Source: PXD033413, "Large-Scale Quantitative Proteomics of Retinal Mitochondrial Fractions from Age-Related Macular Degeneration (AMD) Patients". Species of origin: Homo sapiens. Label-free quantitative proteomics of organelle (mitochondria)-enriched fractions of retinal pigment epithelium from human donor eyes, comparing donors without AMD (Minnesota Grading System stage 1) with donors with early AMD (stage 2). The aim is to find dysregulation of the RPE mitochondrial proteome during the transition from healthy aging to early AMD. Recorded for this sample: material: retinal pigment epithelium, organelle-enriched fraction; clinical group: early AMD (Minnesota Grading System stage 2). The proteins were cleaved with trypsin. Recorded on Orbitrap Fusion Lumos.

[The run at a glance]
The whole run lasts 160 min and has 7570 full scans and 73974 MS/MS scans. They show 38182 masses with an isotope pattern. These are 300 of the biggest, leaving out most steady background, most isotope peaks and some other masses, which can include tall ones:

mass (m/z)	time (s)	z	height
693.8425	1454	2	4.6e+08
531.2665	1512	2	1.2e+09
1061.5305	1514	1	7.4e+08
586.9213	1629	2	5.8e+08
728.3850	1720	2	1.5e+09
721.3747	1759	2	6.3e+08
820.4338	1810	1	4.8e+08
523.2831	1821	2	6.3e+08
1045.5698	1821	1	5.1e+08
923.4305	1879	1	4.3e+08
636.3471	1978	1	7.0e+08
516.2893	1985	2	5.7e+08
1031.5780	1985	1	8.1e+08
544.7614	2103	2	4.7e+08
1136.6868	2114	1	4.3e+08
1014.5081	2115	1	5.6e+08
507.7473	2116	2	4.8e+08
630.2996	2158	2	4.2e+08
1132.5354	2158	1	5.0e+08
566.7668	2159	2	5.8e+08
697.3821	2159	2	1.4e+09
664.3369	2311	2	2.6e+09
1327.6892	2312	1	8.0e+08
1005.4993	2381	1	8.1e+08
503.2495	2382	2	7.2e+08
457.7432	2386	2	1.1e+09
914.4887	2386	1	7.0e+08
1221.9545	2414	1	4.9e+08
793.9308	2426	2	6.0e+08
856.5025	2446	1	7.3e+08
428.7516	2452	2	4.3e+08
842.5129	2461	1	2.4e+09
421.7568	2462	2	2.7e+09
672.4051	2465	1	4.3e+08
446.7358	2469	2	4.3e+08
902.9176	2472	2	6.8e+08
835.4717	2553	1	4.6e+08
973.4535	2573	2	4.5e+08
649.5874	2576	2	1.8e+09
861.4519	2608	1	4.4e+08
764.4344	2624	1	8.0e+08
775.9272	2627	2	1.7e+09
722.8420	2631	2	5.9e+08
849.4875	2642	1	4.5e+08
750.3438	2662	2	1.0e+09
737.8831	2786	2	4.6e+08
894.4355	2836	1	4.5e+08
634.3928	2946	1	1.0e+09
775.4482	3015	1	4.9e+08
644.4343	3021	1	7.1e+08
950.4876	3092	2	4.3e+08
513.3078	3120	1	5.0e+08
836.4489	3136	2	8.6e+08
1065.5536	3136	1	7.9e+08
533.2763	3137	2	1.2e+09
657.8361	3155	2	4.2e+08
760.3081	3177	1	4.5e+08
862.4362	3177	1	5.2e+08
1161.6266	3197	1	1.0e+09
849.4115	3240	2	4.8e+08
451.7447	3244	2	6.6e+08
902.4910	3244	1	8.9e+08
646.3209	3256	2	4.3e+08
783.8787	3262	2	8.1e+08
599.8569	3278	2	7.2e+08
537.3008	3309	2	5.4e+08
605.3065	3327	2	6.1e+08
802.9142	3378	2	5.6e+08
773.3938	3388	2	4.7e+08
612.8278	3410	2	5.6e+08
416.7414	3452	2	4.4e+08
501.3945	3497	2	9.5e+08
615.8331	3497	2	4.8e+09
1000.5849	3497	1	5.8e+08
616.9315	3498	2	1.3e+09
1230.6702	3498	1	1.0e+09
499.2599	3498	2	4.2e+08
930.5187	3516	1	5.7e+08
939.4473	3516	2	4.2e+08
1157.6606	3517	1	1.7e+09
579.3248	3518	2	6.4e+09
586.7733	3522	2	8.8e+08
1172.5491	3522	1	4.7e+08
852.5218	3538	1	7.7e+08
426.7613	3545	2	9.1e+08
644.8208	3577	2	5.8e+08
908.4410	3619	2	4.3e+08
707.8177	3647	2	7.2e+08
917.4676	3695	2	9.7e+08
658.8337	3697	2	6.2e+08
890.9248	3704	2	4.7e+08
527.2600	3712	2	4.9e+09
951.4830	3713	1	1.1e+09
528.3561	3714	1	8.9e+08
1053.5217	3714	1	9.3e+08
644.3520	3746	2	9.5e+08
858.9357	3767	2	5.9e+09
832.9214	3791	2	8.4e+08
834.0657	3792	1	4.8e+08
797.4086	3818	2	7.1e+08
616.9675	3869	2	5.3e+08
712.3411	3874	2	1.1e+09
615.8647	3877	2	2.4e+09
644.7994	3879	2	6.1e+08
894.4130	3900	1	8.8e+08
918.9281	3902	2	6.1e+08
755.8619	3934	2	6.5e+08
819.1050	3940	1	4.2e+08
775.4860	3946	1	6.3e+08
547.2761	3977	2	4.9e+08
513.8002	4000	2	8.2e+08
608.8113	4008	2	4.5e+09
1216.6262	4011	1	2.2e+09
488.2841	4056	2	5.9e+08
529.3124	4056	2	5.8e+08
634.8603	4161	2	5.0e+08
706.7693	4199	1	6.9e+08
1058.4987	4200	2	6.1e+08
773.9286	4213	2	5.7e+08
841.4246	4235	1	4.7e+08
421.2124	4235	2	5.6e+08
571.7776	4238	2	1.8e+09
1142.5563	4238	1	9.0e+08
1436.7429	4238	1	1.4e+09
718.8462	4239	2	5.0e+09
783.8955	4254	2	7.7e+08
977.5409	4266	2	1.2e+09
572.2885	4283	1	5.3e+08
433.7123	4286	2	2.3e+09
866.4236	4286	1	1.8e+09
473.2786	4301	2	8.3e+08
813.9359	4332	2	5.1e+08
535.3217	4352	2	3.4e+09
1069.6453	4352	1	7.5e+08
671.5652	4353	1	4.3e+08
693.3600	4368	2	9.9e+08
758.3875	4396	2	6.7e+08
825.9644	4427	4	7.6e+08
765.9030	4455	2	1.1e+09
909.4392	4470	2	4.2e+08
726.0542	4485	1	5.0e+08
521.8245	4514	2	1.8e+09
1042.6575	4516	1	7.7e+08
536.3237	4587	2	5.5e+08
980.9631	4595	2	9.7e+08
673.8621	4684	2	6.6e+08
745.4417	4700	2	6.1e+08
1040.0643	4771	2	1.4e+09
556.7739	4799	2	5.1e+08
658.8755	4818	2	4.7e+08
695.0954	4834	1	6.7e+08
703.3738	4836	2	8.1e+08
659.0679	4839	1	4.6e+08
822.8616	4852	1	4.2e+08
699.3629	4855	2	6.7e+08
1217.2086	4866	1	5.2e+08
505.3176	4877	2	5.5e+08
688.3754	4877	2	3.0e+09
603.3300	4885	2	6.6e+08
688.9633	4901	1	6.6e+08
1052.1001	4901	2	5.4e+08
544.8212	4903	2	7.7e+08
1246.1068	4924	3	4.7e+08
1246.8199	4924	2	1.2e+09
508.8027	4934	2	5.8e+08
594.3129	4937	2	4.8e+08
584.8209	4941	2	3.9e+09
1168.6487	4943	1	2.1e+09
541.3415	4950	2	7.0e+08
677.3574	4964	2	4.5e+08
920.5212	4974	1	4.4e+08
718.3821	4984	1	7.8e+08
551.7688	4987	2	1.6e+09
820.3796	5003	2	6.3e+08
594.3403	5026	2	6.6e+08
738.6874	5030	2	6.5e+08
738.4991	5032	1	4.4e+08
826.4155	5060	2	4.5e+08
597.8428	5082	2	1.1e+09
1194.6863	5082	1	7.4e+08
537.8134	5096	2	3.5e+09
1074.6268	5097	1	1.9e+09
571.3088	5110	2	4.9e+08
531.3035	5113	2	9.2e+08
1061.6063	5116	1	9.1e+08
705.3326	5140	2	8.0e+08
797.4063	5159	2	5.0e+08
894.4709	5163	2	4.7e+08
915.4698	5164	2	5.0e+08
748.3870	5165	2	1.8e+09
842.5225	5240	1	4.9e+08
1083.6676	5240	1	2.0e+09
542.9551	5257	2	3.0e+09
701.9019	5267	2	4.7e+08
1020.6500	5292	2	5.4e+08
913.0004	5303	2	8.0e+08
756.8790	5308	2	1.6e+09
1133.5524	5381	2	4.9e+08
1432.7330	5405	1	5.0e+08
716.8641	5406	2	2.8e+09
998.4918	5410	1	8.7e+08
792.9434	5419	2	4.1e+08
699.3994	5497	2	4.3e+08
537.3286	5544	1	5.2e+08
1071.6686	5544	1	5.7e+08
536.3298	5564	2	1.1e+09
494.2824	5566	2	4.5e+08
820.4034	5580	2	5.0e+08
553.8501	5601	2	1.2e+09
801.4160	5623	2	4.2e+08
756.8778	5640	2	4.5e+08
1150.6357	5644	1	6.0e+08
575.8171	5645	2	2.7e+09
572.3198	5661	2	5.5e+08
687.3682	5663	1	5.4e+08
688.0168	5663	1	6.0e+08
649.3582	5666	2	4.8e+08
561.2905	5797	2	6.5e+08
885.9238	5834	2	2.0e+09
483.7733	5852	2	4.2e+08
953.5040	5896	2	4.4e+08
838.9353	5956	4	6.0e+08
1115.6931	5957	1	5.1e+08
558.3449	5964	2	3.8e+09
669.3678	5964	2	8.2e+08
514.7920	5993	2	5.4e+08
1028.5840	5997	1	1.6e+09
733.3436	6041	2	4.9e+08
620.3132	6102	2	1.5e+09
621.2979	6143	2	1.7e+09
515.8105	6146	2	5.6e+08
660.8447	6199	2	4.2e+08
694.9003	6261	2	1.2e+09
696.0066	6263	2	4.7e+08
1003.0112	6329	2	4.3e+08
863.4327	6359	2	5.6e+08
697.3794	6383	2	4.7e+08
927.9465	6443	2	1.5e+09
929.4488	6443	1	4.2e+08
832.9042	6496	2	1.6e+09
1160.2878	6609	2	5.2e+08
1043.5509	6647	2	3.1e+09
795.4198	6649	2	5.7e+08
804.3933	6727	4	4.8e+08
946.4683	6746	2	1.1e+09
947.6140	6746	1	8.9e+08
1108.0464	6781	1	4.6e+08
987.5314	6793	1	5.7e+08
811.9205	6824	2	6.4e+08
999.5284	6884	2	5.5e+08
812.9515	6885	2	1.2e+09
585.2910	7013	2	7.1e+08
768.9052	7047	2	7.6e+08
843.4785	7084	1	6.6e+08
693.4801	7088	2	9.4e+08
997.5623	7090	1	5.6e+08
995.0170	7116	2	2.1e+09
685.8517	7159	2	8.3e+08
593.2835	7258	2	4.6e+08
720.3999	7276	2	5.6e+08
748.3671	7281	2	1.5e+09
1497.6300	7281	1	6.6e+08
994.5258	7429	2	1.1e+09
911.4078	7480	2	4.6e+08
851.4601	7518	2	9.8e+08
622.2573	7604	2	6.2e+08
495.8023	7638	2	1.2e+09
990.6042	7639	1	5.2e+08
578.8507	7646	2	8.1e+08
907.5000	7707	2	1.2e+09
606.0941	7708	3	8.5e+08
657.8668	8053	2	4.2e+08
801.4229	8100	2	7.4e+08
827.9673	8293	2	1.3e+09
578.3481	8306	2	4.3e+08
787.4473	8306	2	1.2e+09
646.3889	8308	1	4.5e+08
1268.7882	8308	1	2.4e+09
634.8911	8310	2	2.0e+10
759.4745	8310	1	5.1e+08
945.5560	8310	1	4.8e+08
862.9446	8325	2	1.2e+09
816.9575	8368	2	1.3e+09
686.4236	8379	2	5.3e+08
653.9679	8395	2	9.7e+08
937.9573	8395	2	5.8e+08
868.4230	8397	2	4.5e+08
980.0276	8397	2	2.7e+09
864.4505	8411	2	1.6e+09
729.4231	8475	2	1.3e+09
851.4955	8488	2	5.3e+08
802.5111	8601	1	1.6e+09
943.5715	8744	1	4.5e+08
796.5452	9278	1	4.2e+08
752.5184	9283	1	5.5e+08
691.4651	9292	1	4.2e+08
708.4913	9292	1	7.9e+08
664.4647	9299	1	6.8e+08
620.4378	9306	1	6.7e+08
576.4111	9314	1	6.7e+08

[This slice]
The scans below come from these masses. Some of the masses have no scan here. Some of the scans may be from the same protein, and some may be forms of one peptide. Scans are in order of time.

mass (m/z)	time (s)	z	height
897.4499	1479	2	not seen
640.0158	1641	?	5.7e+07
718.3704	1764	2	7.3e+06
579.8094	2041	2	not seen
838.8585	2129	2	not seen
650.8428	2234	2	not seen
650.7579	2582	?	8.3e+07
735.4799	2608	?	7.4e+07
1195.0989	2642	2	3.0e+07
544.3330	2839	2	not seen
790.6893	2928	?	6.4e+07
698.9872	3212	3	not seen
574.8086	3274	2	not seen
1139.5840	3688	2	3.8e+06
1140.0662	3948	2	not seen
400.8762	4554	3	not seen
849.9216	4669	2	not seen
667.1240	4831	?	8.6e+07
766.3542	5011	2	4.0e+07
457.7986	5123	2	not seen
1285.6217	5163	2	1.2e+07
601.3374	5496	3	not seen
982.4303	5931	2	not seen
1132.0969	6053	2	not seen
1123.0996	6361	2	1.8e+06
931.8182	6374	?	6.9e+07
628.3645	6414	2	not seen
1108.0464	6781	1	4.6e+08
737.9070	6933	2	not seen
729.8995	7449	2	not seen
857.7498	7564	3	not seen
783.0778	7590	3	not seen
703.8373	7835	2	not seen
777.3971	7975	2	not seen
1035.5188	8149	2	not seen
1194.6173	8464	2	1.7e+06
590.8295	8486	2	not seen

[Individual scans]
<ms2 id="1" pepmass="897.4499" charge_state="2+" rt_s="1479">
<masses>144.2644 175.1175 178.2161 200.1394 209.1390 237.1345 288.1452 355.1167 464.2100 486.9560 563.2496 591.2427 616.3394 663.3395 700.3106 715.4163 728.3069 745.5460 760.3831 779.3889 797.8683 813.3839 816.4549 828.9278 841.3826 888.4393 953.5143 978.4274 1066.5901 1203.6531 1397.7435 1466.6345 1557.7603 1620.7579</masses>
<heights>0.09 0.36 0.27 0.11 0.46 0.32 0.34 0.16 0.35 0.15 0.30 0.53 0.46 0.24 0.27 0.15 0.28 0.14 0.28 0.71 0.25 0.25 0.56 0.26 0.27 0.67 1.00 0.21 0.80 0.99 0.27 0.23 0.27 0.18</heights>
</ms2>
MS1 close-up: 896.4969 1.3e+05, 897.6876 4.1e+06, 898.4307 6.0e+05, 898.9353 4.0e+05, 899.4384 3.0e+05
Ranking: {"HVC[+57.0215]GHHLHTVGGVVER": "confident, 99%"}
Labelled peaks: y1 (175.1175); a2 (209.1390); b2 (237.1345); int(C[+57.0215]GH) (355.1167); a5 (563.2496); b5 (591.2427); y6 (616.3394); a6 (700.3106); y7 (715.4163); b6 (728.3069); y14²⁺ (779.3889); y8 (816.4549); y15²⁺ (828.9278); b7 (841.3826); p-H2O²⁺ (888.4393); y9 (953.5143); y10 (1066.5901); y11 (1203.6531); y13 (1397.7435); y14 (1557.7603)

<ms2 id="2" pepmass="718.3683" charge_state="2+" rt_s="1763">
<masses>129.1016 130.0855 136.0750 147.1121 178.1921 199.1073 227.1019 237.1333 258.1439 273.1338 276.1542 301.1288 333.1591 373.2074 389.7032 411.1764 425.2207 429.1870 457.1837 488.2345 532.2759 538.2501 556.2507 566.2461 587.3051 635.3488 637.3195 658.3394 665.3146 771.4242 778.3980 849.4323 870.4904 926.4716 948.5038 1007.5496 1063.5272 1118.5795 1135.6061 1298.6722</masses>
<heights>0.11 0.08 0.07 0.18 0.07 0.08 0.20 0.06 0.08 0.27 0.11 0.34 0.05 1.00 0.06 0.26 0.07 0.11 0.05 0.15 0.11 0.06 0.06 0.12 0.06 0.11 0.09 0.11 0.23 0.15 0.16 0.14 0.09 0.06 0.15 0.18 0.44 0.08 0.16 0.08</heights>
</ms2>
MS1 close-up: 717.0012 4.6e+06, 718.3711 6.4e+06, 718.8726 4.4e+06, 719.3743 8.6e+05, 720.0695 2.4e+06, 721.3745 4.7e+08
Ranking: {"HYQHVLAVDPEK": "confident, 99%"}
Labelled peaks: y1-H2O (129.1016); y1-NH3 (130.0855); Imm-Y (136.0750); y1 (147.1121); int(PE-CO) (199.1073); int(PE) (227.1019); int(HV) (237.1333); y2-H2O (258.1439); a2 (273.1338); y2 (276.1542); b2 (301.1288); y3 (373.2074); b6²⁺ (389.7032); b3-H2O (411.1764); b7²⁺ (425.2207); b3 (429.1870); y4 (488.2345); a4 (538.2501); b4 (566.2461); y5 (587.3051); a5 (637.3195); y6 (658.3394); b5 (665.3146); y7 (771.4242); b6 (778.3980); b7 (849.4323); y8 (870.4904); b8 (948.5038); y9 (1007.5496); b9 (1063.5272); y10-NH3 (1118.5795); y10 (1135.6061); y11 (1298.6722)

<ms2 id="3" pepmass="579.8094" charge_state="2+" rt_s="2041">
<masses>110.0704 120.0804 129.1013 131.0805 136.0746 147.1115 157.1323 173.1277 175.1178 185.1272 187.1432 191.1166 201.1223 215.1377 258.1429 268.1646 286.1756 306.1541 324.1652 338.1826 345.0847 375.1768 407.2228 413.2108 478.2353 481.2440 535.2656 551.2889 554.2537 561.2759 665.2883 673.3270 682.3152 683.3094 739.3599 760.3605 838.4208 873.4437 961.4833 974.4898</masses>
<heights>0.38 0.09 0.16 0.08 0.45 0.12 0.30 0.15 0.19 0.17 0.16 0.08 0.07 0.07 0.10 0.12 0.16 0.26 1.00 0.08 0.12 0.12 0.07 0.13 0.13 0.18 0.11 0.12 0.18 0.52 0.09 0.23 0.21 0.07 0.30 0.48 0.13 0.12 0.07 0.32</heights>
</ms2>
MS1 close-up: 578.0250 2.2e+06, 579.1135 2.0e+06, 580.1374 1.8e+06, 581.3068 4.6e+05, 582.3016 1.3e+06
Ranking: {"ALTISPYHEK": "confident, 99%"}
Labelled peaks: Imm-H (110.0704); y1-H2O (129.1013); Imm-Y (136.0746); y1 (147.1115); a2 (157.1323); b2 (185.1272); y2-H2O (258.1429); b3-H2O (268.1646); b3 (286.1756); y3 (413.2108); y5 (673.3270); y6 (760.3605); y7 (873.4437); y8 (974.4898)

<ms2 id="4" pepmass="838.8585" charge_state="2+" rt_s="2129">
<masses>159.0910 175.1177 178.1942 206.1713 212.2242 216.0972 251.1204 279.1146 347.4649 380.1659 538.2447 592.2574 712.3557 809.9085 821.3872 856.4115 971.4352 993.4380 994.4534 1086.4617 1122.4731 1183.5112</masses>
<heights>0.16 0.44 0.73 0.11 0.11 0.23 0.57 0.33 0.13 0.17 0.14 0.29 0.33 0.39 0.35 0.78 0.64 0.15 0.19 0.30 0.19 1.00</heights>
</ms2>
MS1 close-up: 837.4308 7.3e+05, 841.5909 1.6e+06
Ranking: {"MFTNPDN[+0.9840]GSPAMTHR": "confident, 99%"}
Labelled peaks: y1 (175.1177); int(TN) (216.0972); a2 (251.1204); b2 (279.1146); b3 (380.1659); int(PAMTH) (538.2447); y11²⁺ (592.2574); y6 (712.3557); y8 (856.4115); y9 (971.4352); y10 (1086.4617); y11 (1183.5112)

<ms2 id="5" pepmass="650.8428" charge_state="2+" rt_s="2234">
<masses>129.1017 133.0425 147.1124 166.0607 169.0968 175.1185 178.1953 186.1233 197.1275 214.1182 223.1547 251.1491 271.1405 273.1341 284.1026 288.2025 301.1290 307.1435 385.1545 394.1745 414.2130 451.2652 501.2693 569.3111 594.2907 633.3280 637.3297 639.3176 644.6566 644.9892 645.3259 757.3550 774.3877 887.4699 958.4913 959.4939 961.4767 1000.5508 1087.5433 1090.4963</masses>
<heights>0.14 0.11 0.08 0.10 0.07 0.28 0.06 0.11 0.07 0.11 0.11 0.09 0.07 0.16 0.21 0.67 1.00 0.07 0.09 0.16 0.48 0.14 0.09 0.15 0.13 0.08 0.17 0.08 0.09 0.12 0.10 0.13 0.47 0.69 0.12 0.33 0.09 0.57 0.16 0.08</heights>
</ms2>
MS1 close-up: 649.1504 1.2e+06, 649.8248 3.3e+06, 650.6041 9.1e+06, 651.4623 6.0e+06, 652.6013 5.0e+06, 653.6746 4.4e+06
Ranking: {"YHIIHADIYR": "confident, 99%"}
Labelled peaks: y1 (175.1185); int(HI-CO) (223.1547); int(HI) (251.1491); a2 (273.1341); b2 (301.1290); b3 (414.2130); y3 (451.2652); y9²⁺ (569.3111); y5 (637.3297); y6-NH3 (757.3550); y6 (774.3877); y7 (887.4699); y8 (1000.5508)

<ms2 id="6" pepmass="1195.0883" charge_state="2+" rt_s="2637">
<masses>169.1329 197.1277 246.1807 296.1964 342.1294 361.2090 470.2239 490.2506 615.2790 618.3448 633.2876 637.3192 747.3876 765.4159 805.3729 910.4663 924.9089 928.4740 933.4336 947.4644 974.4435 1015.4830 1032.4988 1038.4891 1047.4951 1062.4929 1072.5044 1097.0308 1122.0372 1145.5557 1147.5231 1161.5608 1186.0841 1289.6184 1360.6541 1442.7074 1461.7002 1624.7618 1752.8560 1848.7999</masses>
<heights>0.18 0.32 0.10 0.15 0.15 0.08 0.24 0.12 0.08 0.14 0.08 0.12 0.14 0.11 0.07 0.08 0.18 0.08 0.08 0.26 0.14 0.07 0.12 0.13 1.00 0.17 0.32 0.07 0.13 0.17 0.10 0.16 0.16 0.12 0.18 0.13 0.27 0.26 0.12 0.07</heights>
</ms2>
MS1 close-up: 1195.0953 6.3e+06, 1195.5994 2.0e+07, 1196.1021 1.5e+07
Ranking: {"VPVPEDKYTAQVDAEEKEDVK": "confident, 99%"}
Labelled peaks: a2 (169.1329); b2 (197.1277); y2 (246.1807); b3 (296.1964); int(PED) (342.1294); y3 (361.2090); int(PEDK) (470.2239); y4 (490.2506); y5 (618.3448); int(PEDKY) (633.2876); b6 (637.3192); y6 (747.3876); b7 (765.4159); b8-H2O (910.4663); b8 (928.4740); y8 (947.4644); y18-H2O²⁺ (1038.4891); y18²⁺ (1047.4951); y9 (1062.4929); b19²⁺ (1072.5044); y19²⁺ (1097.0308); b20²⁺ (1122.0372); y20²⁺ (1145.5557); y10 (1161.5608); p-H2O²⁺ (1186.0841); y11 (1289.6184); y12 (1360.6541); b13 (1442.7074); y13 (1461.7002); y14 (1624.7618); y15 (1752.8560)

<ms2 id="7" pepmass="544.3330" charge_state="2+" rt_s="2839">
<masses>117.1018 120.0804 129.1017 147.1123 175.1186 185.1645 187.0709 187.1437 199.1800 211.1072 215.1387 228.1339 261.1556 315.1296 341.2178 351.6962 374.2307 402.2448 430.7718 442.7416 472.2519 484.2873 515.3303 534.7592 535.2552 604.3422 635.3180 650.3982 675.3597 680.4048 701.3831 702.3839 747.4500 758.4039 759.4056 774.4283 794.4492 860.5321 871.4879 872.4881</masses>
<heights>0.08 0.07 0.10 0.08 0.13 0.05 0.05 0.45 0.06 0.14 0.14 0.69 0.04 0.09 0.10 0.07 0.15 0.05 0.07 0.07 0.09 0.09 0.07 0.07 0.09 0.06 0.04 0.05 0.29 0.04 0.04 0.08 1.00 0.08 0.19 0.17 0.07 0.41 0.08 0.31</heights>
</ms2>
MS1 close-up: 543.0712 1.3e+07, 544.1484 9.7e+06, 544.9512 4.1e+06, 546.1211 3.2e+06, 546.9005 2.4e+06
Ranking: {"VQLPAYLKR": "confident, 99%"}
Labelled peaks: y1 (175.1186); b2-NH3 (211.1072); b2 (228.1339); b3 (341.2178); y6²⁺ (374.2307); y7²⁺ (430.7718); y5 (650.3982); y6 (747.4500); y7 (860.5321)
Likely co-fragmented peptide: ADQVC[+57.0215]INLR (2+, m/z 544.78): b2 (187.0709); b3 (315.1296); y3 (402.2448); y4 (515.3303); y5 (675.3597); y6 (774.4283)

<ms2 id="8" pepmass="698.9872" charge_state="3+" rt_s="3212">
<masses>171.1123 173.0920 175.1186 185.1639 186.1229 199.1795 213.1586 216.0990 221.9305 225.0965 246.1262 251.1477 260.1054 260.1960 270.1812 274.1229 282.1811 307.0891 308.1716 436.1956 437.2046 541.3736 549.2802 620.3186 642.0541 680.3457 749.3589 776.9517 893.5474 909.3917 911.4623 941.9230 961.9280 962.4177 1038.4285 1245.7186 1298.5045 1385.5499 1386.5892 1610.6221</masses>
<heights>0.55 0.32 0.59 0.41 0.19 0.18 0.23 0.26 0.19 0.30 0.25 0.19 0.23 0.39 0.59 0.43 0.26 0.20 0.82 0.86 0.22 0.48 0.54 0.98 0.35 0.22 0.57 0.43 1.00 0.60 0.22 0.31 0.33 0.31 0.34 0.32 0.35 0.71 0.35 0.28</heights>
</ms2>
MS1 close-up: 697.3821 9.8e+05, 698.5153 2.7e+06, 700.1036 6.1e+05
Ranking: none found
A peptide near this m/z would explain some peaks: AVVLTSHSMEEC[+57.0215]EALC[+57.0215]TR (3+, m/z 698.32): b2 (171.1123); y1 (175.1186); b3 (270.1812); y3 (436.1956); y4 (549.2802); y5 (620.3186); y6 (749.3589); y7 (909.3917); y8 (1038.4285); y11 (1385.5499)

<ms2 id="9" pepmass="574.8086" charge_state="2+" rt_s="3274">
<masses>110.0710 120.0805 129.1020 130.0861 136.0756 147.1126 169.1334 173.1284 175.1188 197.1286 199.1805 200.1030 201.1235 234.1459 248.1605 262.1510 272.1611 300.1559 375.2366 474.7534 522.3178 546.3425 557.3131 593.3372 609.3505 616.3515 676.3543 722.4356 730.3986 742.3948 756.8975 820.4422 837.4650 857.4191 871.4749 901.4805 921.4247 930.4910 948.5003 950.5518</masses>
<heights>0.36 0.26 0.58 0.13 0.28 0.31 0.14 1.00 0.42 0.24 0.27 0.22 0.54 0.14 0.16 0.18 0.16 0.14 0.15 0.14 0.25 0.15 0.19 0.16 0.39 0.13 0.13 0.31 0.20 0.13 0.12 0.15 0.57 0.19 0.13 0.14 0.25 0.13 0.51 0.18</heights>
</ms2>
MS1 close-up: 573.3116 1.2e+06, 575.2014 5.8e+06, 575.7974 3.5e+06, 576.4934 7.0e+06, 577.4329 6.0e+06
Ranking: {"SLAFHTMLTK": "confident, 99%"}
Labelled peaks: Imm-H (110.0710); Imm-F (120.0805); y1-H2O (129.1020); y1-NH3 (130.0861); y1 (147.1126); a2 (173.1284); b2 (201.1235); y2 (248.1605); b3 (272.1611); y8²⁺ (474.7534); y5 (593.3372); y6 (730.3986); y8-H2O (930.4910); y8 (948.5003)
Likely co-fragmented peptide: GAALDLSPLHR (2+, m/z 575.32): y1 (175.1188); b3 (200.1030); y4 (522.3178); y5 (609.3505); y6 (722.4356); y7 (837.4650)

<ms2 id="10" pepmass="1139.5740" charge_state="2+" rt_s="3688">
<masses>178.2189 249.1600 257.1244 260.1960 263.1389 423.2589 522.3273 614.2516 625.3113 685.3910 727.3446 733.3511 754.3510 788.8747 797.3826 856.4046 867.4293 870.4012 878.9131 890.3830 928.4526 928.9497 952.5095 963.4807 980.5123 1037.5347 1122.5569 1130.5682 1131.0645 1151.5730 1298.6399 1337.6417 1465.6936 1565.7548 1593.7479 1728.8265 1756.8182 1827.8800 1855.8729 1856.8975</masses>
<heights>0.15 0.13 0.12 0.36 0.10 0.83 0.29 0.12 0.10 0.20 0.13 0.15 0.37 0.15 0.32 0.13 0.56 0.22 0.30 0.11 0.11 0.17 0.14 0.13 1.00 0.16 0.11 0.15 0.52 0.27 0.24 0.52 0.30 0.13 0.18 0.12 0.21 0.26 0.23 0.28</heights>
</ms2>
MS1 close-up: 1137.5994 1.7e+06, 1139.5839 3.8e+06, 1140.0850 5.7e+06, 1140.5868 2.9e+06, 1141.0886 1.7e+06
Ranking: {"NPQREEIIGNGEQQYVYLK": "confident, 99%"}
Labelled peaks: int(QQ) (257.1244); y2 (260.1960); int(YV) (263.1389); y3 (423.2589); y4 (522.3273); y5 (685.3910); b13²⁺ (733.3511); b6 (754.3510); b14-NH3²⁺ (788.8747); b14²⁺ (797.3826); b7 (867.4293); b15-NH3²⁺ (870.4012); b15²⁺ (878.9131); b16²⁺ (928.4526); b16²⁺ isotope (928.9497); b8-NH3 (963.4807); b8 (980.5123); b9 (1037.5347); p-H2O²⁺ (1130.5682); p-NH3²⁺ (1131.0645); b10 (1151.5730); y11 (1298.6399); b12 (1337.6417); b13 (1465.6936); a14 (1565.7548); b14 (1593.7479); a15 (1728.8265); b15 (1756.8182); b16 (1855.8729)

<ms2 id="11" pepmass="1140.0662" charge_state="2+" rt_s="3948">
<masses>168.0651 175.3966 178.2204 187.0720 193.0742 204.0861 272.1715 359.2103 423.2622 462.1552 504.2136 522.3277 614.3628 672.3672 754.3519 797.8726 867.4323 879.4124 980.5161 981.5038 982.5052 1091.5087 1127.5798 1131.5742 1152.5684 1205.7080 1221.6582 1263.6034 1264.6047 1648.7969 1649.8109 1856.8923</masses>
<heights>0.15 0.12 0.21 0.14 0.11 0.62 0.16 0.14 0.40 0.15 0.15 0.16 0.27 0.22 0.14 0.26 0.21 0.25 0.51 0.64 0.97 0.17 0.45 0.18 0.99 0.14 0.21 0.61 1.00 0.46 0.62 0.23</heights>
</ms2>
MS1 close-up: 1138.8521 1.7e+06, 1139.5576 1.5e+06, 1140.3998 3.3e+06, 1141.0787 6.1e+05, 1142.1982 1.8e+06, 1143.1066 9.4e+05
Compared with scan 10, this peptide measures about 0.98 Da heavier. Recurring here: that scan's b6, b7, b8, y3 and y4. Moved by the same mass, divided by the ion's charge: scan 10's b10 to 1152.5684, b14²⁺ to 797.8726, b15²⁺ to 879.4124, b16 to 1856.8923.
Ranking: {"NPQREEIIGN[+0.9840]GEQQYVYLK": "probable, 90%"}
Labelled peaks: y3 (423.2622); y4 (522.3277); b6 (754.3519); b14²⁺ (797.8726); b7 (867.4323); b15²⁺ (879.4124); b8 (980.5161); y9 (1127.5798); p-NH3²⁺ (1131.5742); b10 (1152.5684); b16 (1856.8923)

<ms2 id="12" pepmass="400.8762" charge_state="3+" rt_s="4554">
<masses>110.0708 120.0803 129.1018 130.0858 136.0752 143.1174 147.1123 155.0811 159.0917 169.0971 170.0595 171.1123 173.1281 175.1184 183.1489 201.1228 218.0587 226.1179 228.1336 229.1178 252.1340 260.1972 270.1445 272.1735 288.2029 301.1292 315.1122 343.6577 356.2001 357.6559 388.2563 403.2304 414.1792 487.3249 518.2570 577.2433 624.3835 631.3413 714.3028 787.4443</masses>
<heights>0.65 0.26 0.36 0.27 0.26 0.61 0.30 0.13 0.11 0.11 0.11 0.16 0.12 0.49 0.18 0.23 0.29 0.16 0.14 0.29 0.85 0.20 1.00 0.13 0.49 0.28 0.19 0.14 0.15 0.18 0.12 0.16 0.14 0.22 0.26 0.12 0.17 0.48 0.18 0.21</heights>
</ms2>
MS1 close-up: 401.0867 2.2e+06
Ranking: {"PGC[+57.0215]VYHVQLK": "confident, 99%"}
Labelled peaks: Imm-H (110.0708); y1-H2O (129.1018); y1-NH3 (130.0858); Imm-Y (136.0752); y1 (147.1123); b2 (155.0811); y2 (260.1972); b3 (315.1122); b6²⁺ (357.6559); y3 (388.2563); b4 (414.1792); y4 (487.3249); b5 (577.2433); y5 (624.3835); b6 (714.3028); y6 (787.4443)

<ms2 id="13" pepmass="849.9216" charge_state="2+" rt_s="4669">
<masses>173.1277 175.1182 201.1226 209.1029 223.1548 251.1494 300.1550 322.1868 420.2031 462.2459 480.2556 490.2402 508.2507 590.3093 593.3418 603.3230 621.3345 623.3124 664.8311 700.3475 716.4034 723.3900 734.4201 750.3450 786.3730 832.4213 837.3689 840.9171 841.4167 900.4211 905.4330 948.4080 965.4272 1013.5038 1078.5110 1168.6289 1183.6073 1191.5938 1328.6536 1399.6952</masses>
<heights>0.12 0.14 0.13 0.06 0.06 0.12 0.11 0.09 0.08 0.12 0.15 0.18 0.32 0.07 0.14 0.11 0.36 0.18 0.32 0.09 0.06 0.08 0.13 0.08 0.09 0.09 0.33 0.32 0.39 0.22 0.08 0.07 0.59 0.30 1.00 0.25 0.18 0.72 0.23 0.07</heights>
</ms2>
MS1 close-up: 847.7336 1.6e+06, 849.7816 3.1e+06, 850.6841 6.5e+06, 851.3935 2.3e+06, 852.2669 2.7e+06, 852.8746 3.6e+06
Ranking: {"EGLAHLIQSC[+57.0215]GLGGMR": "confident, 99%"}
Labelled peaks: y1 (175.1182); int(AH) (209.1029); int(HL-CO) (223.1548); int(HL) (251.1494); b3 (300.1550); int(LAH) (322.1868); y4 (420.2031); a5 (480.2556); b5-H2O (490.2402); b5 (508.2507); y6 (590.3093); a6 (593.3418); b6-H2O (603.3230); b6 (621.3345); y12²⁺ (664.8311); y13²⁺ (700.3475); b7-H2O (716.4034); b7 (734.4201); y8 (837.3689); p-H2O²⁺ (840.9171); p-NH3²⁺ (841.4167); y9-NH3 (948.4080); y9 (965.4272); y10 (1078.5110); y11 (1191.5938); y12 (1328.6536); y13 (1399.6952)
Likely co-fragmented peptide: SLADQGIINYPYSTR (2+, m/z 849.43): b2 (201.1226); y5 (623.3124); y6 (786.3730); y7 (900.4211); y8 (1013.5038); y10 (1183.6073)

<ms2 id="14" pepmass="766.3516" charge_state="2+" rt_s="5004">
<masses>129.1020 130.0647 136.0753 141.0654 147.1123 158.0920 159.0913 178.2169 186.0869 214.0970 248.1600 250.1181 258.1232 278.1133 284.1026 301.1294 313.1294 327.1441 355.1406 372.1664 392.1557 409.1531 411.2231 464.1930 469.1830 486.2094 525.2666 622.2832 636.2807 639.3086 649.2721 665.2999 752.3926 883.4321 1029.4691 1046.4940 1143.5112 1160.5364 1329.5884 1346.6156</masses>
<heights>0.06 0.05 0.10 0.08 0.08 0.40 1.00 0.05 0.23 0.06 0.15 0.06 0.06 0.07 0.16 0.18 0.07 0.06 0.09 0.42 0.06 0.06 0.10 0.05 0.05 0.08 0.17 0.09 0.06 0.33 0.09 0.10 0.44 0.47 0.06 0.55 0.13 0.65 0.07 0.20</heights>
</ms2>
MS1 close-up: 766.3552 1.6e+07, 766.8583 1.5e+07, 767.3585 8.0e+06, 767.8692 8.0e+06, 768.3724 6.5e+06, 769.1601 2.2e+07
Ranking: {"NAWNYMLNNYTK": "confident, 99%"}
Labelled peaks: y1-H2O (129.1020); Imm-Y (136.0753); y1 (147.1123); a2 (158.0920); Imm-W (159.0913); b2 (186.0869); y2 (248.1600); int(NY-CO) (250.1181); int(AW) (258.1232); int(NY) (278.1133); int(WN) (301.1294); b3-NH3 (355.1406); b3 (372.1664); int(NNY) (392.1557); int(NYM) (409.1531); y3 (411.2231); int(WNY) (464.1930); b4-NH3 (469.1830); b4 (486.2094); y4 (525.2666); y5-NH3 (622.2832); y5 (639.3086); b5 (649.2721); y10-NH3²⁺ (665.2999); y6 (752.3926); y7 (883.4321); y8-NH3 (1029.4691); y8 (1046.4940); y9-NH3 (1143.5112); y9 (1160.5364); y10-NH3 (1329.5884); y10 (1346.6156)

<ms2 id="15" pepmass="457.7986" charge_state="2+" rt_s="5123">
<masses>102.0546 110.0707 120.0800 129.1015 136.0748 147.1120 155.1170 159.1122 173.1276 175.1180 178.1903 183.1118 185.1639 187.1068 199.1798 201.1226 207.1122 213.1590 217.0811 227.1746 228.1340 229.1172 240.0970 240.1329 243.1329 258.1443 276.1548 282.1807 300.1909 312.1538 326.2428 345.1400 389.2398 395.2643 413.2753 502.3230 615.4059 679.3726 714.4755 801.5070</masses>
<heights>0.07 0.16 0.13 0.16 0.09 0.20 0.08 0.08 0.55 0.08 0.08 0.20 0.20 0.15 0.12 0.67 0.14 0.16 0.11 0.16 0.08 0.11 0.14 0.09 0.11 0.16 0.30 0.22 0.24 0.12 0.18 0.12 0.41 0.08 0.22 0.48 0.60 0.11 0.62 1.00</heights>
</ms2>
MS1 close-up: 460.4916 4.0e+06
Ranking: {"LSVLLLEK": "confident, 99%"}
Labelled peaks: Imm-E (102.0546); y1-H2O (129.1015); y1 (147.1120); int(SV-CO) (159.1122); a2 (173.1276); b2-H2O (183.1118); int(VL-CO) (185.1639); int(SV) (187.1068); int(LL-CO) (199.1798); b2 (201.1226); int(VL) (213.1590); int(LL) (227.1746); int(LE) (243.1329); y2-H2O (258.1443); y2 (276.1548); b3-H2O (282.1807); b3 (300.1909); int(VLL) (326.2428); y3 (389.2398); b4-H2O (395.2643); b4 (413.2753); y4 (502.3230); y5 (615.4059); y6 (714.4755); y7 (801.5070)

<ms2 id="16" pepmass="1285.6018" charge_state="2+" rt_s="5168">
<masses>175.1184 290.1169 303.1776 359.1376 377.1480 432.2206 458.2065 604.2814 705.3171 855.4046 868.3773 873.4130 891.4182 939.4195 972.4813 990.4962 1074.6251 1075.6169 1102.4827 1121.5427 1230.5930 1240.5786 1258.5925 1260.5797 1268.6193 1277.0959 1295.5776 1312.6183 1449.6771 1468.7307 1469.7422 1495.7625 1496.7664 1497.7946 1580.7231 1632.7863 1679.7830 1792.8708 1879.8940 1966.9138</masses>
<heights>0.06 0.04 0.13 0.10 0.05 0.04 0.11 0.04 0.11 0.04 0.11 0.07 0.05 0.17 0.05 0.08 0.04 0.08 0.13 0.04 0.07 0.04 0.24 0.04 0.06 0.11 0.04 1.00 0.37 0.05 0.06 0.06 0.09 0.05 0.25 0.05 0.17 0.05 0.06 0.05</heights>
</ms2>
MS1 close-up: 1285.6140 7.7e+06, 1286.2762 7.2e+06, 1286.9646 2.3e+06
Ranking: {"SAMSVQSSLVMHPIYAYGSEEQR": "confident, 99%"}
Labelled peaks: y1 (175.1184); b3 (290.1169); y2 (303.1776); b4-H2O (359.1376); b4 (377.1480); y3 (432.2206); b5-H2O (458.2065); b6 (604.2814); y6 (705.3171); y7 (868.3773); b9-H2O (873.4130); b9 (891.4182); y8 (939.4195); b10-H2O (972.4813); b10 (990.4962); y9 (1102.4827); b11 (1121.5427); a12 (1230.5930); b12-H2O (1240.5786); b12 (1258.5925); p-NH3²⁺ (1277.0959); y11-NH3 (1295.5776); y11 (1312.6183); y12 (1449.6771); b14 (1468.7307); b14 isotope (1469.7422); y13 (1580.7231); y14 (1679.7830); y15 (1792.8708); y16 (1879.8940); y17 (1966.9138)

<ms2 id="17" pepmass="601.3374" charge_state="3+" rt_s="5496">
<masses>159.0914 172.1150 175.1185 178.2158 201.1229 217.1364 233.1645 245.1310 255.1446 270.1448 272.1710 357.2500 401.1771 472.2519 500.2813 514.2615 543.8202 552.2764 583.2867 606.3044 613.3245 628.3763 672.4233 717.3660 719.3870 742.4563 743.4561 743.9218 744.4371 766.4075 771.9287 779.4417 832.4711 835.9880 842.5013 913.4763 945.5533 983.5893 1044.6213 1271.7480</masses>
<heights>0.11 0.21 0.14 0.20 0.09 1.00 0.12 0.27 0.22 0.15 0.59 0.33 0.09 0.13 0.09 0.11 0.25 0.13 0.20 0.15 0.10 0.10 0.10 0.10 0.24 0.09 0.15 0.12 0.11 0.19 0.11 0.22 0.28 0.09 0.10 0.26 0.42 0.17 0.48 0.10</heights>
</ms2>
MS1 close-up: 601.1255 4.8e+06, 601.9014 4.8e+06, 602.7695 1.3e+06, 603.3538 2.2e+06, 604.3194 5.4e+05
Ranking: {"MLASQNIVIILC[+57.0215]GNKK": "confident, 99%"}
Labelled peaks: a2 (217.1364); b2 (245.1310); int(ASQN) (401.1771); y5 (606.3044); y6 (719.3870); y13²⁺ (743.9218); y14²⁺ (779.4417); y7 (832.4711); y15²⁺ (835.9880); y8 (945.5533); y9 (1044.6213); y11 (1271.7480)

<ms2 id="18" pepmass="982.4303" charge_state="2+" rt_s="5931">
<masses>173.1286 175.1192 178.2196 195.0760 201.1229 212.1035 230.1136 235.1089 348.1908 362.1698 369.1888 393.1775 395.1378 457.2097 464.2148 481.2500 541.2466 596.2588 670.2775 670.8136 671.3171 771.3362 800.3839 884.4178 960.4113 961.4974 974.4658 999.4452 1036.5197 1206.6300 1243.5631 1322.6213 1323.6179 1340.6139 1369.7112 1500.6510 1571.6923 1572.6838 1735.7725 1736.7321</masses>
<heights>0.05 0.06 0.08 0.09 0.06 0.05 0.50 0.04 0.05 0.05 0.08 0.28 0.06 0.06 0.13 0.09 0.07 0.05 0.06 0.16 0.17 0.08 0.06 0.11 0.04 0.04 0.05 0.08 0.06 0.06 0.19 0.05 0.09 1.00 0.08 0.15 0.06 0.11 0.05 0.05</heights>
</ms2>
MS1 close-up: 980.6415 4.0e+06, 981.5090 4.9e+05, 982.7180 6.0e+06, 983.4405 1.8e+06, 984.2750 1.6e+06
Ranking: {"TQYAC[+57.0215]PPFDLTEC[+57.0215]SFK": "confident, 99%"}
Labelled peaks: b2-H2O (212.1035); b2 (230.1136); int(YA) (235.1089); b3 (393.1775); int(YAC[+57.0215]) (395.1378); int(PPFD) (457.2097); b4 (464.2148); y4 (541.2466); y11²⁺ (670.8136); y11²⁺ isotope (671.3171); y6 (771.3362); y7 (884.4178); y8 (999.4452); y10 (1243.5631); y11-H2O (1322.6213); y11 (1340.6139); y12 (1500.6510); y13 (1571.6923); y13 isotope (1572.6838)

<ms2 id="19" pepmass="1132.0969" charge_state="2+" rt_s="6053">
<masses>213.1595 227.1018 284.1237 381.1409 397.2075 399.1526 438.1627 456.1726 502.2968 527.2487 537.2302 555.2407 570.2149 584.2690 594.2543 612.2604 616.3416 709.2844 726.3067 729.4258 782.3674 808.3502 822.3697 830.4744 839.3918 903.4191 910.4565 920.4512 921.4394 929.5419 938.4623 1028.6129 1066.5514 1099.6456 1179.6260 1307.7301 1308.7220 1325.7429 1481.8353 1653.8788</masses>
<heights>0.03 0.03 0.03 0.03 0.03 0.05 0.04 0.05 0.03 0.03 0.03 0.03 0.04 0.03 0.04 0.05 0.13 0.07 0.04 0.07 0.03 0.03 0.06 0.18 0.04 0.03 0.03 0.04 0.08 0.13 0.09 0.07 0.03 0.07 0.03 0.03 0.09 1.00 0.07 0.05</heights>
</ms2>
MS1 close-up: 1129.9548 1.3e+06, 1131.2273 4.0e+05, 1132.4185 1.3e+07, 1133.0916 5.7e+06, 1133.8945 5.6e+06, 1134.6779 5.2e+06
Ranking: {"VLNGPEGDGVPEAVVTLNNQIK": "confident, 99%"}
Labelled peaks: b2 (213.1595); int(PE) (227.1018); int(GPE) (284.1237); int(VPEA) (397.2075); int(PEGD) (399.1526); int(PEGDG) (456.1726); y4 (502.2968); int(PEGDGV) (555.2407); y5 (616.3416); y6 (729.4258); b8 (782.3674); b9-NH3 (822.3697); y7 (830.4744); b9 (839.3918); b10-H2O (920.4512); b10-NH3 (921.4394); y8 (929.5419); b10 (938.4623); y9 (1028.6129); y10 (1099.6456); y12-H2O (1307.7301); y12-NH3 (1308.7220); y12 (1325.7429); y14 (1481.8353); y16 (1653.8788)

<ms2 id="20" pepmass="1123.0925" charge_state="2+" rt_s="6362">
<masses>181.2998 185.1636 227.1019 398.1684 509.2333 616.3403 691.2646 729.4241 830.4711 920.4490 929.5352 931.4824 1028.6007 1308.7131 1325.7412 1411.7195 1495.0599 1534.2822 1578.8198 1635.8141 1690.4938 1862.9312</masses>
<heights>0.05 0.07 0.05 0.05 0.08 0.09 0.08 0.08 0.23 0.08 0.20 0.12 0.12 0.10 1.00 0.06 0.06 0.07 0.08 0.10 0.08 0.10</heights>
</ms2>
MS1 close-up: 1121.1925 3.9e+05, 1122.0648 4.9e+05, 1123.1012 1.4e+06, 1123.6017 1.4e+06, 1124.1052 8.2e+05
Ranking: {"VLNGPEGD[-18.0106]GVPEAVVTLNNQIK": "unlikely, 35%", "something unlisted": "likely, 65%"}
Labelled peaks: a2 (185.1636); int(PE) (227.1019); int(NGPE) (398.1684); y5 (616.3403); y6 (729.4241); y7 (830.4711); b10 (920.4490); y8 (929.5352); y18²⁺ (931.4824); y9 (1028.6007); y12-NH3 (1308.7131); y12 (1325.7412)

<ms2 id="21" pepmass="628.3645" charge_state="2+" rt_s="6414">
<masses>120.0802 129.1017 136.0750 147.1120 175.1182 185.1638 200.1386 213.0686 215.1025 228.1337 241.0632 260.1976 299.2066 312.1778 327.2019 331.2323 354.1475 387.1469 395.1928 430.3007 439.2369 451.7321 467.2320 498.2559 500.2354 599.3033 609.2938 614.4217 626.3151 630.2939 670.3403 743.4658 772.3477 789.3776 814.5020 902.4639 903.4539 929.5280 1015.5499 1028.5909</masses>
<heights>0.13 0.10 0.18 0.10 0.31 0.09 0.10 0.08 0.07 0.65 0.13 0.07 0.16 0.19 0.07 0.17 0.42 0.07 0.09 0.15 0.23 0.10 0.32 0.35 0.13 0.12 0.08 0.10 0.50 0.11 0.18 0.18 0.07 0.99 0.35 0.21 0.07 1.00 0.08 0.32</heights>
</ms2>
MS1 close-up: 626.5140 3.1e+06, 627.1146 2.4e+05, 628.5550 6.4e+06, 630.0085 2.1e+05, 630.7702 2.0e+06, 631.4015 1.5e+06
Ranking: {"GGLVDAEALVALK": "confident, 99%"}
Labelled peaks: y1-H2O (129.1017); y1 (147.1120); a3 (200.1386); b3 (228.1337); y2 (260.1976); a4 (299.2066); b4 (327.2019); y3 (331.2323); int(DAEA) (387.1469); y4 (430.3007); y6 (614.4217); y7 (743.4658); y8 (814.5020); y9 (929.5280); y10 (1028.5909)

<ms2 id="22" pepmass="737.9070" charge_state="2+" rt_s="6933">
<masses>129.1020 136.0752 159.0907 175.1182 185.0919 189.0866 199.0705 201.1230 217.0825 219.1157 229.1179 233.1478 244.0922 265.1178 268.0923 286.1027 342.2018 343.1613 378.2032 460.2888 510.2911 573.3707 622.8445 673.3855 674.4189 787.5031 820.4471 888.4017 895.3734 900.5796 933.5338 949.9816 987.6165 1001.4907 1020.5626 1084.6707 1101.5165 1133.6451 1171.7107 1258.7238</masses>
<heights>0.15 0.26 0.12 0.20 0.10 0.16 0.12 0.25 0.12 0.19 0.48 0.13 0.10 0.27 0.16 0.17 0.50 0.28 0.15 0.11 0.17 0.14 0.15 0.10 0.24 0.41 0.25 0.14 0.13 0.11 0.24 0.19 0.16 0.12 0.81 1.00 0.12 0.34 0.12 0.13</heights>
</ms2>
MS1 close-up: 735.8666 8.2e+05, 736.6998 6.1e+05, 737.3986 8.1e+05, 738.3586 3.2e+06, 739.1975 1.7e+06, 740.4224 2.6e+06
Ranking: {"DTSSPSILTLTAIR": "confident, 99%"}
Labelled peaks: y1 (175.1182); a2 (189.0866); b2-H2O (199.0705); b2 (217.0825); b3-H2O (286.1027); y4 (460.2888); y5 (573.3707); y6 (674.4189); y7 (787.5031); y8 (900.5796); y9 (987.6165); y10 (1084.6707); y11 (1171.7107); y12 (1258.7238)

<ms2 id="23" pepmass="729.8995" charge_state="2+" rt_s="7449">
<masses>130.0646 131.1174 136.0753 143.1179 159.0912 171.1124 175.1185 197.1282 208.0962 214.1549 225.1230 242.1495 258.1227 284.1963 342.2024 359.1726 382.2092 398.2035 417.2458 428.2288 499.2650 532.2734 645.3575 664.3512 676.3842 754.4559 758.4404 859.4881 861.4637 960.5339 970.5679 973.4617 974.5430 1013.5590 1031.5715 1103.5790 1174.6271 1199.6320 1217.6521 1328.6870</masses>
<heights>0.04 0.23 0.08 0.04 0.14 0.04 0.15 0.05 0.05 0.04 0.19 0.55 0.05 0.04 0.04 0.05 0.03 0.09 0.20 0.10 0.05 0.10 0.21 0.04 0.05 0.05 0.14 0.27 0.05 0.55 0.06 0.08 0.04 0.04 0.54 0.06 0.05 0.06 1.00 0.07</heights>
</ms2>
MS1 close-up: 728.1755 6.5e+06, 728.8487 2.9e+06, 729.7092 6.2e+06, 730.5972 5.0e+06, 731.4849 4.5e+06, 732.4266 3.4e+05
Ranking: {"LQWATTILDIER": "confident, 99%"}
Labelled peaks: Imm-W (159.0912); y1 (175.1185); a2 (214.1549); b2-NH3 (225.1230); b2 (242.1495); int(WA) (258.1227); int(ILD) (342.2024); int(WAT) (359.1726); y3 (417.2458); b3 (428.2288); b4 (499.2650); y4 (532.2734); y5 (645.3575); y11-H2O²⁺ (664.3512); y6 (758.4404); y7 (859.4881); y8 (960.5339); y9-H2O (1013.5590); y9 (1031.5715); y10-H2O (1199.6320); y10 (1217.6521); y11-NH3 (1328.6870)

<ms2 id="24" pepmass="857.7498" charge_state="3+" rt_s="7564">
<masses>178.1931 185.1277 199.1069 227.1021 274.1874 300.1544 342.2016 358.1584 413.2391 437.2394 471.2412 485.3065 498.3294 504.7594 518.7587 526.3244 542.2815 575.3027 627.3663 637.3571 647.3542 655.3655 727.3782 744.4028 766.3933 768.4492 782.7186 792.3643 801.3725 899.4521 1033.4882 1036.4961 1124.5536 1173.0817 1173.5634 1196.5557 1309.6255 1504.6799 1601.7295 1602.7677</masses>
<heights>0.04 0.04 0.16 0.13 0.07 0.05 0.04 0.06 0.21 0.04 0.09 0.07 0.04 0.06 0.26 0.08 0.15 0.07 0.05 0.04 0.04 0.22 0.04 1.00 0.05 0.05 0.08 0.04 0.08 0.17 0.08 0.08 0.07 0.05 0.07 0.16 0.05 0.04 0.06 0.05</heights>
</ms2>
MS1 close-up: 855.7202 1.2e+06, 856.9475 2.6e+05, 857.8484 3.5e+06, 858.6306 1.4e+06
Ranking: {"PEPPLEELGYHIYSSDPPFEVR": "probable, 90%"}
Labelled peaks: a2 (199.1069); b2 (227.1021); y2 (274.1874); int(ELG) (300.1544); int(EPPL) (437.2394); y5 (647.3542); y6-NH3 (727.3782); y6 (744.4028); b7 (792.3643); y9 (1033.4882); y19²⁺ (1124.5536); y20²⁺ (1173.0817); y10 (1196.5557); y11 (1309.6255)

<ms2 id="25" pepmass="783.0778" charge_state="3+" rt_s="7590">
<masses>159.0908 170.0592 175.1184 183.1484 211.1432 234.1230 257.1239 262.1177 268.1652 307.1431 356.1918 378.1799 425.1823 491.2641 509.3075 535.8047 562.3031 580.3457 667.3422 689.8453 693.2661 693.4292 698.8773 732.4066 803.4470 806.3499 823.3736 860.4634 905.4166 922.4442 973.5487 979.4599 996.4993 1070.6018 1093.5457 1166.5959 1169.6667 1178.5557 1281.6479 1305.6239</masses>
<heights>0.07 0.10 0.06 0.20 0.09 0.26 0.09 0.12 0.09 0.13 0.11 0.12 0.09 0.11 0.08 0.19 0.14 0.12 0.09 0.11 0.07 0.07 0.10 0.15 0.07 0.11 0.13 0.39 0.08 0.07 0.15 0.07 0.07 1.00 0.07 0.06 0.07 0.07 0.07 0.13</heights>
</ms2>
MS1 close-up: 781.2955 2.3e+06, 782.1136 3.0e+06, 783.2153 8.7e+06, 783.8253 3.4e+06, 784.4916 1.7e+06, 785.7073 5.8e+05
Ranking: {"NFYGGNGIVGAQVPLGAGIALAC[+57.0215]K": "confident, 99%"}
Labelled peaks: int(PL-CO) (183.1484); int(PL) (211.1432); a2 (234.1230); int(GAQ) (257.1239); b2 (262.1177); int(PLG) (268.1652); y2 (307.1431); int(VGAQ) (356.1918); y3 (378.1799); b3 (425.1823); y4 (491.2641); int(PLGAGI) (509.3075); y11²⁺ (535.8047); y5 (562.3031); b7-NH3 (693.2661); y7 (732.4066); y8 (803.4470); b8-NH3 (806.3499); b8 (823.3736); y9 (860.4634); b9-NH3 (905.4166); b9 (922.4442); y10 (973.5487); b10 (979.4599); y11 (1070.6018); y12 (1169.6667); b12 (1178.5557)

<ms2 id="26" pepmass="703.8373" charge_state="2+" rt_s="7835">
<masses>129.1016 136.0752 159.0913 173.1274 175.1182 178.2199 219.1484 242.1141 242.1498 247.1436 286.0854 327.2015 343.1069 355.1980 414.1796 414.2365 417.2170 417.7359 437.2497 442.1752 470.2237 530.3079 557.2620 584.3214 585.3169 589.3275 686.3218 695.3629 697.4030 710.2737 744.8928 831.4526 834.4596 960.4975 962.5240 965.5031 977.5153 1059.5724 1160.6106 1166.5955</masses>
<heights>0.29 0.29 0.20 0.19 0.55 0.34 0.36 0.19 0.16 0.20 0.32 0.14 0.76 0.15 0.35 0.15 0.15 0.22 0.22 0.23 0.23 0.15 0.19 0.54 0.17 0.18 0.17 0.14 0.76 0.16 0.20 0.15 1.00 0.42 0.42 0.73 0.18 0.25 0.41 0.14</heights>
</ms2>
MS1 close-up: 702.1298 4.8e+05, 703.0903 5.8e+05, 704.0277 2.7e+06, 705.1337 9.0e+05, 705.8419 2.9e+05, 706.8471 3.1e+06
Ranking: {"C[+39.9949]AAGVMHLFYVR": "likely, 70%", "something unlisted": "unlikely, 30%"}
Labelled peaks: Imm-Y (136.0752); y1 (175.1182); b3 (286.0854); b4 (343.1069); a5 (414.1796); y6²⁺ (417.7359); y3 (437.2497); b5 (442.1752); y4 (584.3214); y5 (697.4030); b7 (710.2737); y6 (834.4596); y7 (965.5031)

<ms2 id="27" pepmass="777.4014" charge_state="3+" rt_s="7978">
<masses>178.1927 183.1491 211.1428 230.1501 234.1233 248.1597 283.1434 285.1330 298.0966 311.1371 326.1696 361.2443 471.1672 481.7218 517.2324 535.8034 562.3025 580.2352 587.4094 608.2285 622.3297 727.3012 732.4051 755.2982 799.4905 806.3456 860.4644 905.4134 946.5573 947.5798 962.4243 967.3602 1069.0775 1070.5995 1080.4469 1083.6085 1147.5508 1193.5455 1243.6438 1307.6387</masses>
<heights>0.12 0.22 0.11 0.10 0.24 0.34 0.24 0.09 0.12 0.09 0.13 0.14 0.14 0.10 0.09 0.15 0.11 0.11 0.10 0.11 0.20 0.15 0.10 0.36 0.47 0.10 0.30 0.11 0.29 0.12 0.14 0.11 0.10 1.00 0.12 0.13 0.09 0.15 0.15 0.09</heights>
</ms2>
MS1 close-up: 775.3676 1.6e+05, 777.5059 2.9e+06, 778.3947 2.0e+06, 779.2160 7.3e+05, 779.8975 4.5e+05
Ranking: {"NFYGGN[-17.0265]GIVGAQVPLGAGIALAC[+57.0215]K": "unlikely, 20%", "N[-17.0265]FYGGNGIVGAQVPLGAGIALAC[+57.0215]K": "unlikely, 20%", "something unlisted": "possible, 60%"}
Labelled peaks for the leading candidate: a2 (234.1233); y11²⁺ (535.8034); y5 (562.3025); y7 (732.4051); b8 (806.3456); y9 (860.4644); b9 (905.4134); y11 (1070.5995)

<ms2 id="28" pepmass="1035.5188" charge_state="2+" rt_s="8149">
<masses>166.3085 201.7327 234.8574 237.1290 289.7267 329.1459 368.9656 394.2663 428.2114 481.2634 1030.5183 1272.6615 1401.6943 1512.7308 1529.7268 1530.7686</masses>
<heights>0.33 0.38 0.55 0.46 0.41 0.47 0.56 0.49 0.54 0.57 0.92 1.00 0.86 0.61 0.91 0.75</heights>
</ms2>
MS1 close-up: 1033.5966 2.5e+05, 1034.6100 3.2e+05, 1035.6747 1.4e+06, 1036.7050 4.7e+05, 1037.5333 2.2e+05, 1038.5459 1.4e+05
Ranking: {"VAQEIQEEIDELLQEQR": "probable, 90%"}
Labelled peaks: int(AQE) (329.1459); b4 (428.2114); y8 (1030.5183); y10 (1272.6615); y11 (1401.6943); y12-NH3 (1512.7308); y12 (1529.7268)

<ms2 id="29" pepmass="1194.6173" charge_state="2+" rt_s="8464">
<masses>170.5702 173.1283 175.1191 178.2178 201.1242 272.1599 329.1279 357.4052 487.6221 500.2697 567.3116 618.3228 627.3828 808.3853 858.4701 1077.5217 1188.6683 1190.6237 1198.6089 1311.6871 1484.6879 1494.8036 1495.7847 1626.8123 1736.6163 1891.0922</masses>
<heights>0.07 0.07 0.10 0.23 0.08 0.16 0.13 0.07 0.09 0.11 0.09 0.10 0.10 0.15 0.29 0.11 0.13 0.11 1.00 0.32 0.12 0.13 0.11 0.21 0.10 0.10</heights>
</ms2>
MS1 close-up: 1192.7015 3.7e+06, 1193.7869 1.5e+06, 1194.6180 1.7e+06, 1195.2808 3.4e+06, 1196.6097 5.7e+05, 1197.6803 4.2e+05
Ranking: {"SLAVEYVDSLLPENPLQEPFK": "probable, 90%"}
Labelled peaks: a2 (173.1283); b2 (201.1242); b3 (272.1599); b5 (500.2697); y7 (858.4701); b11 (1190.6237); y10 (1198.6089); y11 (1311.6871); y14 (1626.8123)

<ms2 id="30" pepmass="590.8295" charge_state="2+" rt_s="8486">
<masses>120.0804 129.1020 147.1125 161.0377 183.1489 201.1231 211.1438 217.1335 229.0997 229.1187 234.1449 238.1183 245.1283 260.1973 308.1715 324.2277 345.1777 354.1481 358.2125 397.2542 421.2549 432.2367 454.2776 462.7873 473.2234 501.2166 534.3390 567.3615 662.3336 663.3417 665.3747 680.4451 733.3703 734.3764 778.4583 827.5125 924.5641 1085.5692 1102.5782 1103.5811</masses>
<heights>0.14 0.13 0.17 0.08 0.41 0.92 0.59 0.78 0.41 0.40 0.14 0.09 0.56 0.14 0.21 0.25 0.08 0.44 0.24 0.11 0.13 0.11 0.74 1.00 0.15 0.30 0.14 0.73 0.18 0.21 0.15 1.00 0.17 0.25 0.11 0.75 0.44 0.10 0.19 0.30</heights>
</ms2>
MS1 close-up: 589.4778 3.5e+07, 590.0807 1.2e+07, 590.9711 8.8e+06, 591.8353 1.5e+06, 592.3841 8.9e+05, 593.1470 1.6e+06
Ranking: {"C[+39.9949]IPFLIGHLK": "likely, 75%", "something unlisted": "unlikely, 25%"}
Labelled peaks: Imm-F (120.0804); y1-H2O (129.1020); y1 (147.1125); int(IP-CO) (183.1489); int(IP) (211.1438); int(PF-CO) (217.1335); a2 (229.0997); int(PF) (245.1283); y2 (260.1973); int(IGH) (308.1715); b3 (354.1481); int(IPF) (358.2125); y3 (397.2542); int(LIGH) (421.2549); y4 (454.2776); y8²⁺ (462.7873); a4 (473.2234); b4 (501.2166); y5 (567.3615); int(PFLIGH) (665.3747); y6 (680.4451); y7 (827.5125); y8 (924.5641)

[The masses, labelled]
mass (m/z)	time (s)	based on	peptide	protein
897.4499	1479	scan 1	HVC[+57.0215]GHHLHTVGGVVER	RELL1
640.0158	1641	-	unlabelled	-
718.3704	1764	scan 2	HYQHVLAVDPEK	APLP2
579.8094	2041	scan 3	ALTISPYHEK	FICD
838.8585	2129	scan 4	MFTNPDN[+0.9840]GSPAMTHR	SLC4A4
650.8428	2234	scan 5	YHIIHADIYR	MARS1
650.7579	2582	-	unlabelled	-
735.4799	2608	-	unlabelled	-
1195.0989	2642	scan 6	VPVPEDKYTAQVDAEEKEDVK	ATP5PD
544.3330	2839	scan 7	VQLPAYLKR	CISD2
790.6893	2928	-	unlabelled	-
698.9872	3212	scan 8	unlabelled	-
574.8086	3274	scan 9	SLAFHTMLTK	VEPH1
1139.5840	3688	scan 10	NPQREEIIGNGEQQYVYLK	LACTB2
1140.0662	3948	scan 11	NPQREEIIGN[+0.9840]GEQQYVYLK	LACTB2
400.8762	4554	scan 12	PGC[+57.0215]VYHVQLK	NOMO2 (or a close relative)
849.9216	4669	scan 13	EGLAHLIQSC[+57.0215]GLGGMR	SLC12A4
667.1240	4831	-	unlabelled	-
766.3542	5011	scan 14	NAWNYMLNNYTK	MSMO1
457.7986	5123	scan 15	LSVLLLEK	TKFC
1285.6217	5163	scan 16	SAMSVQSSLVMHPIYAYGSEEQR	GCDH
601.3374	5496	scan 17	MLASQNIVIILC[+57.0215]GNKK	RAB4A
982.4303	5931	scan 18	TQYAC[+57.0215]PPFDLTEC[+57.0215]SFK	IGF2R
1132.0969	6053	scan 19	VLNGPEGDGVPEAVVTLNNQIK	NOMO2 (or a close relative)
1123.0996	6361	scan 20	VLNGPEGD[-18.0106]GVPEAVVTLNNQIK (only a guess)	NOMO2 (or a close relative), if the peptide is right
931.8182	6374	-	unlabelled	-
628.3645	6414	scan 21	GGLVDAEALVALK	NDUFS1
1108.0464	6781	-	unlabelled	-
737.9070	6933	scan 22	DTSSPSILTLTAIR	NOMO2 (or a close relative)
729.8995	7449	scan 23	LQWATTILDIER	TRPV4
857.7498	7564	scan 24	PEPPLEELGYHIYSSDPPFEVR	PDHA1
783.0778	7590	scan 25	NFYGGNGIVGAQVPLGAGIALAC[+57.0215]K	PDHA1
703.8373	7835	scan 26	C[+39.9949]AAGVMHLFYVR (uncertain)	SPHK1, if the peptide is right
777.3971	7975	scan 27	NFYGGN[-17.0265]GIVGAQVPLGAGIALAC[+57.0215]K (only a guess)	PDHA1, if the peptide is right
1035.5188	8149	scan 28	VAQEIQEEIDELLQEQR	APLP2
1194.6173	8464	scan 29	SLAVEYVDSLLPENPLQEPFK	MSMO1
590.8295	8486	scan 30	C[+39.9949]IPFLIGHLK (uncertain)	VEPH1, if the peptide is right

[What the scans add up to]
- Scans 2 and 28: 2 peptides of Amyloid beta precursor like protein 2 (APLP2, Q06481). These scans cover residues 510-521 and 553-569 of its 763 residues.
- Scans 12, 19 and 22: 3 peptides of BOS complex subunit NOMO2 (NOMO2, Q5JPE7). These scans cover residues 335-356, 652-665 and 1010-1019 of its 1267 residues. Each could also come from a close relative. Scan 20 may belong here too.
- Scans 14 and 29: 2 peptides of Methylsterol monooxygenase 1 (MSMO1, Q15800). These scans cover residues 14-46 of its 293 residues.
- Scans 24 and 25: 2 peptides of Pyruvate dehydrogenase E1 component subunit alpha, somatic form, mitochondrial (PDHA1, P08559). These scans cover residues 159-182 and 357-378 of its 390 residues. Scan 27 may belong here too.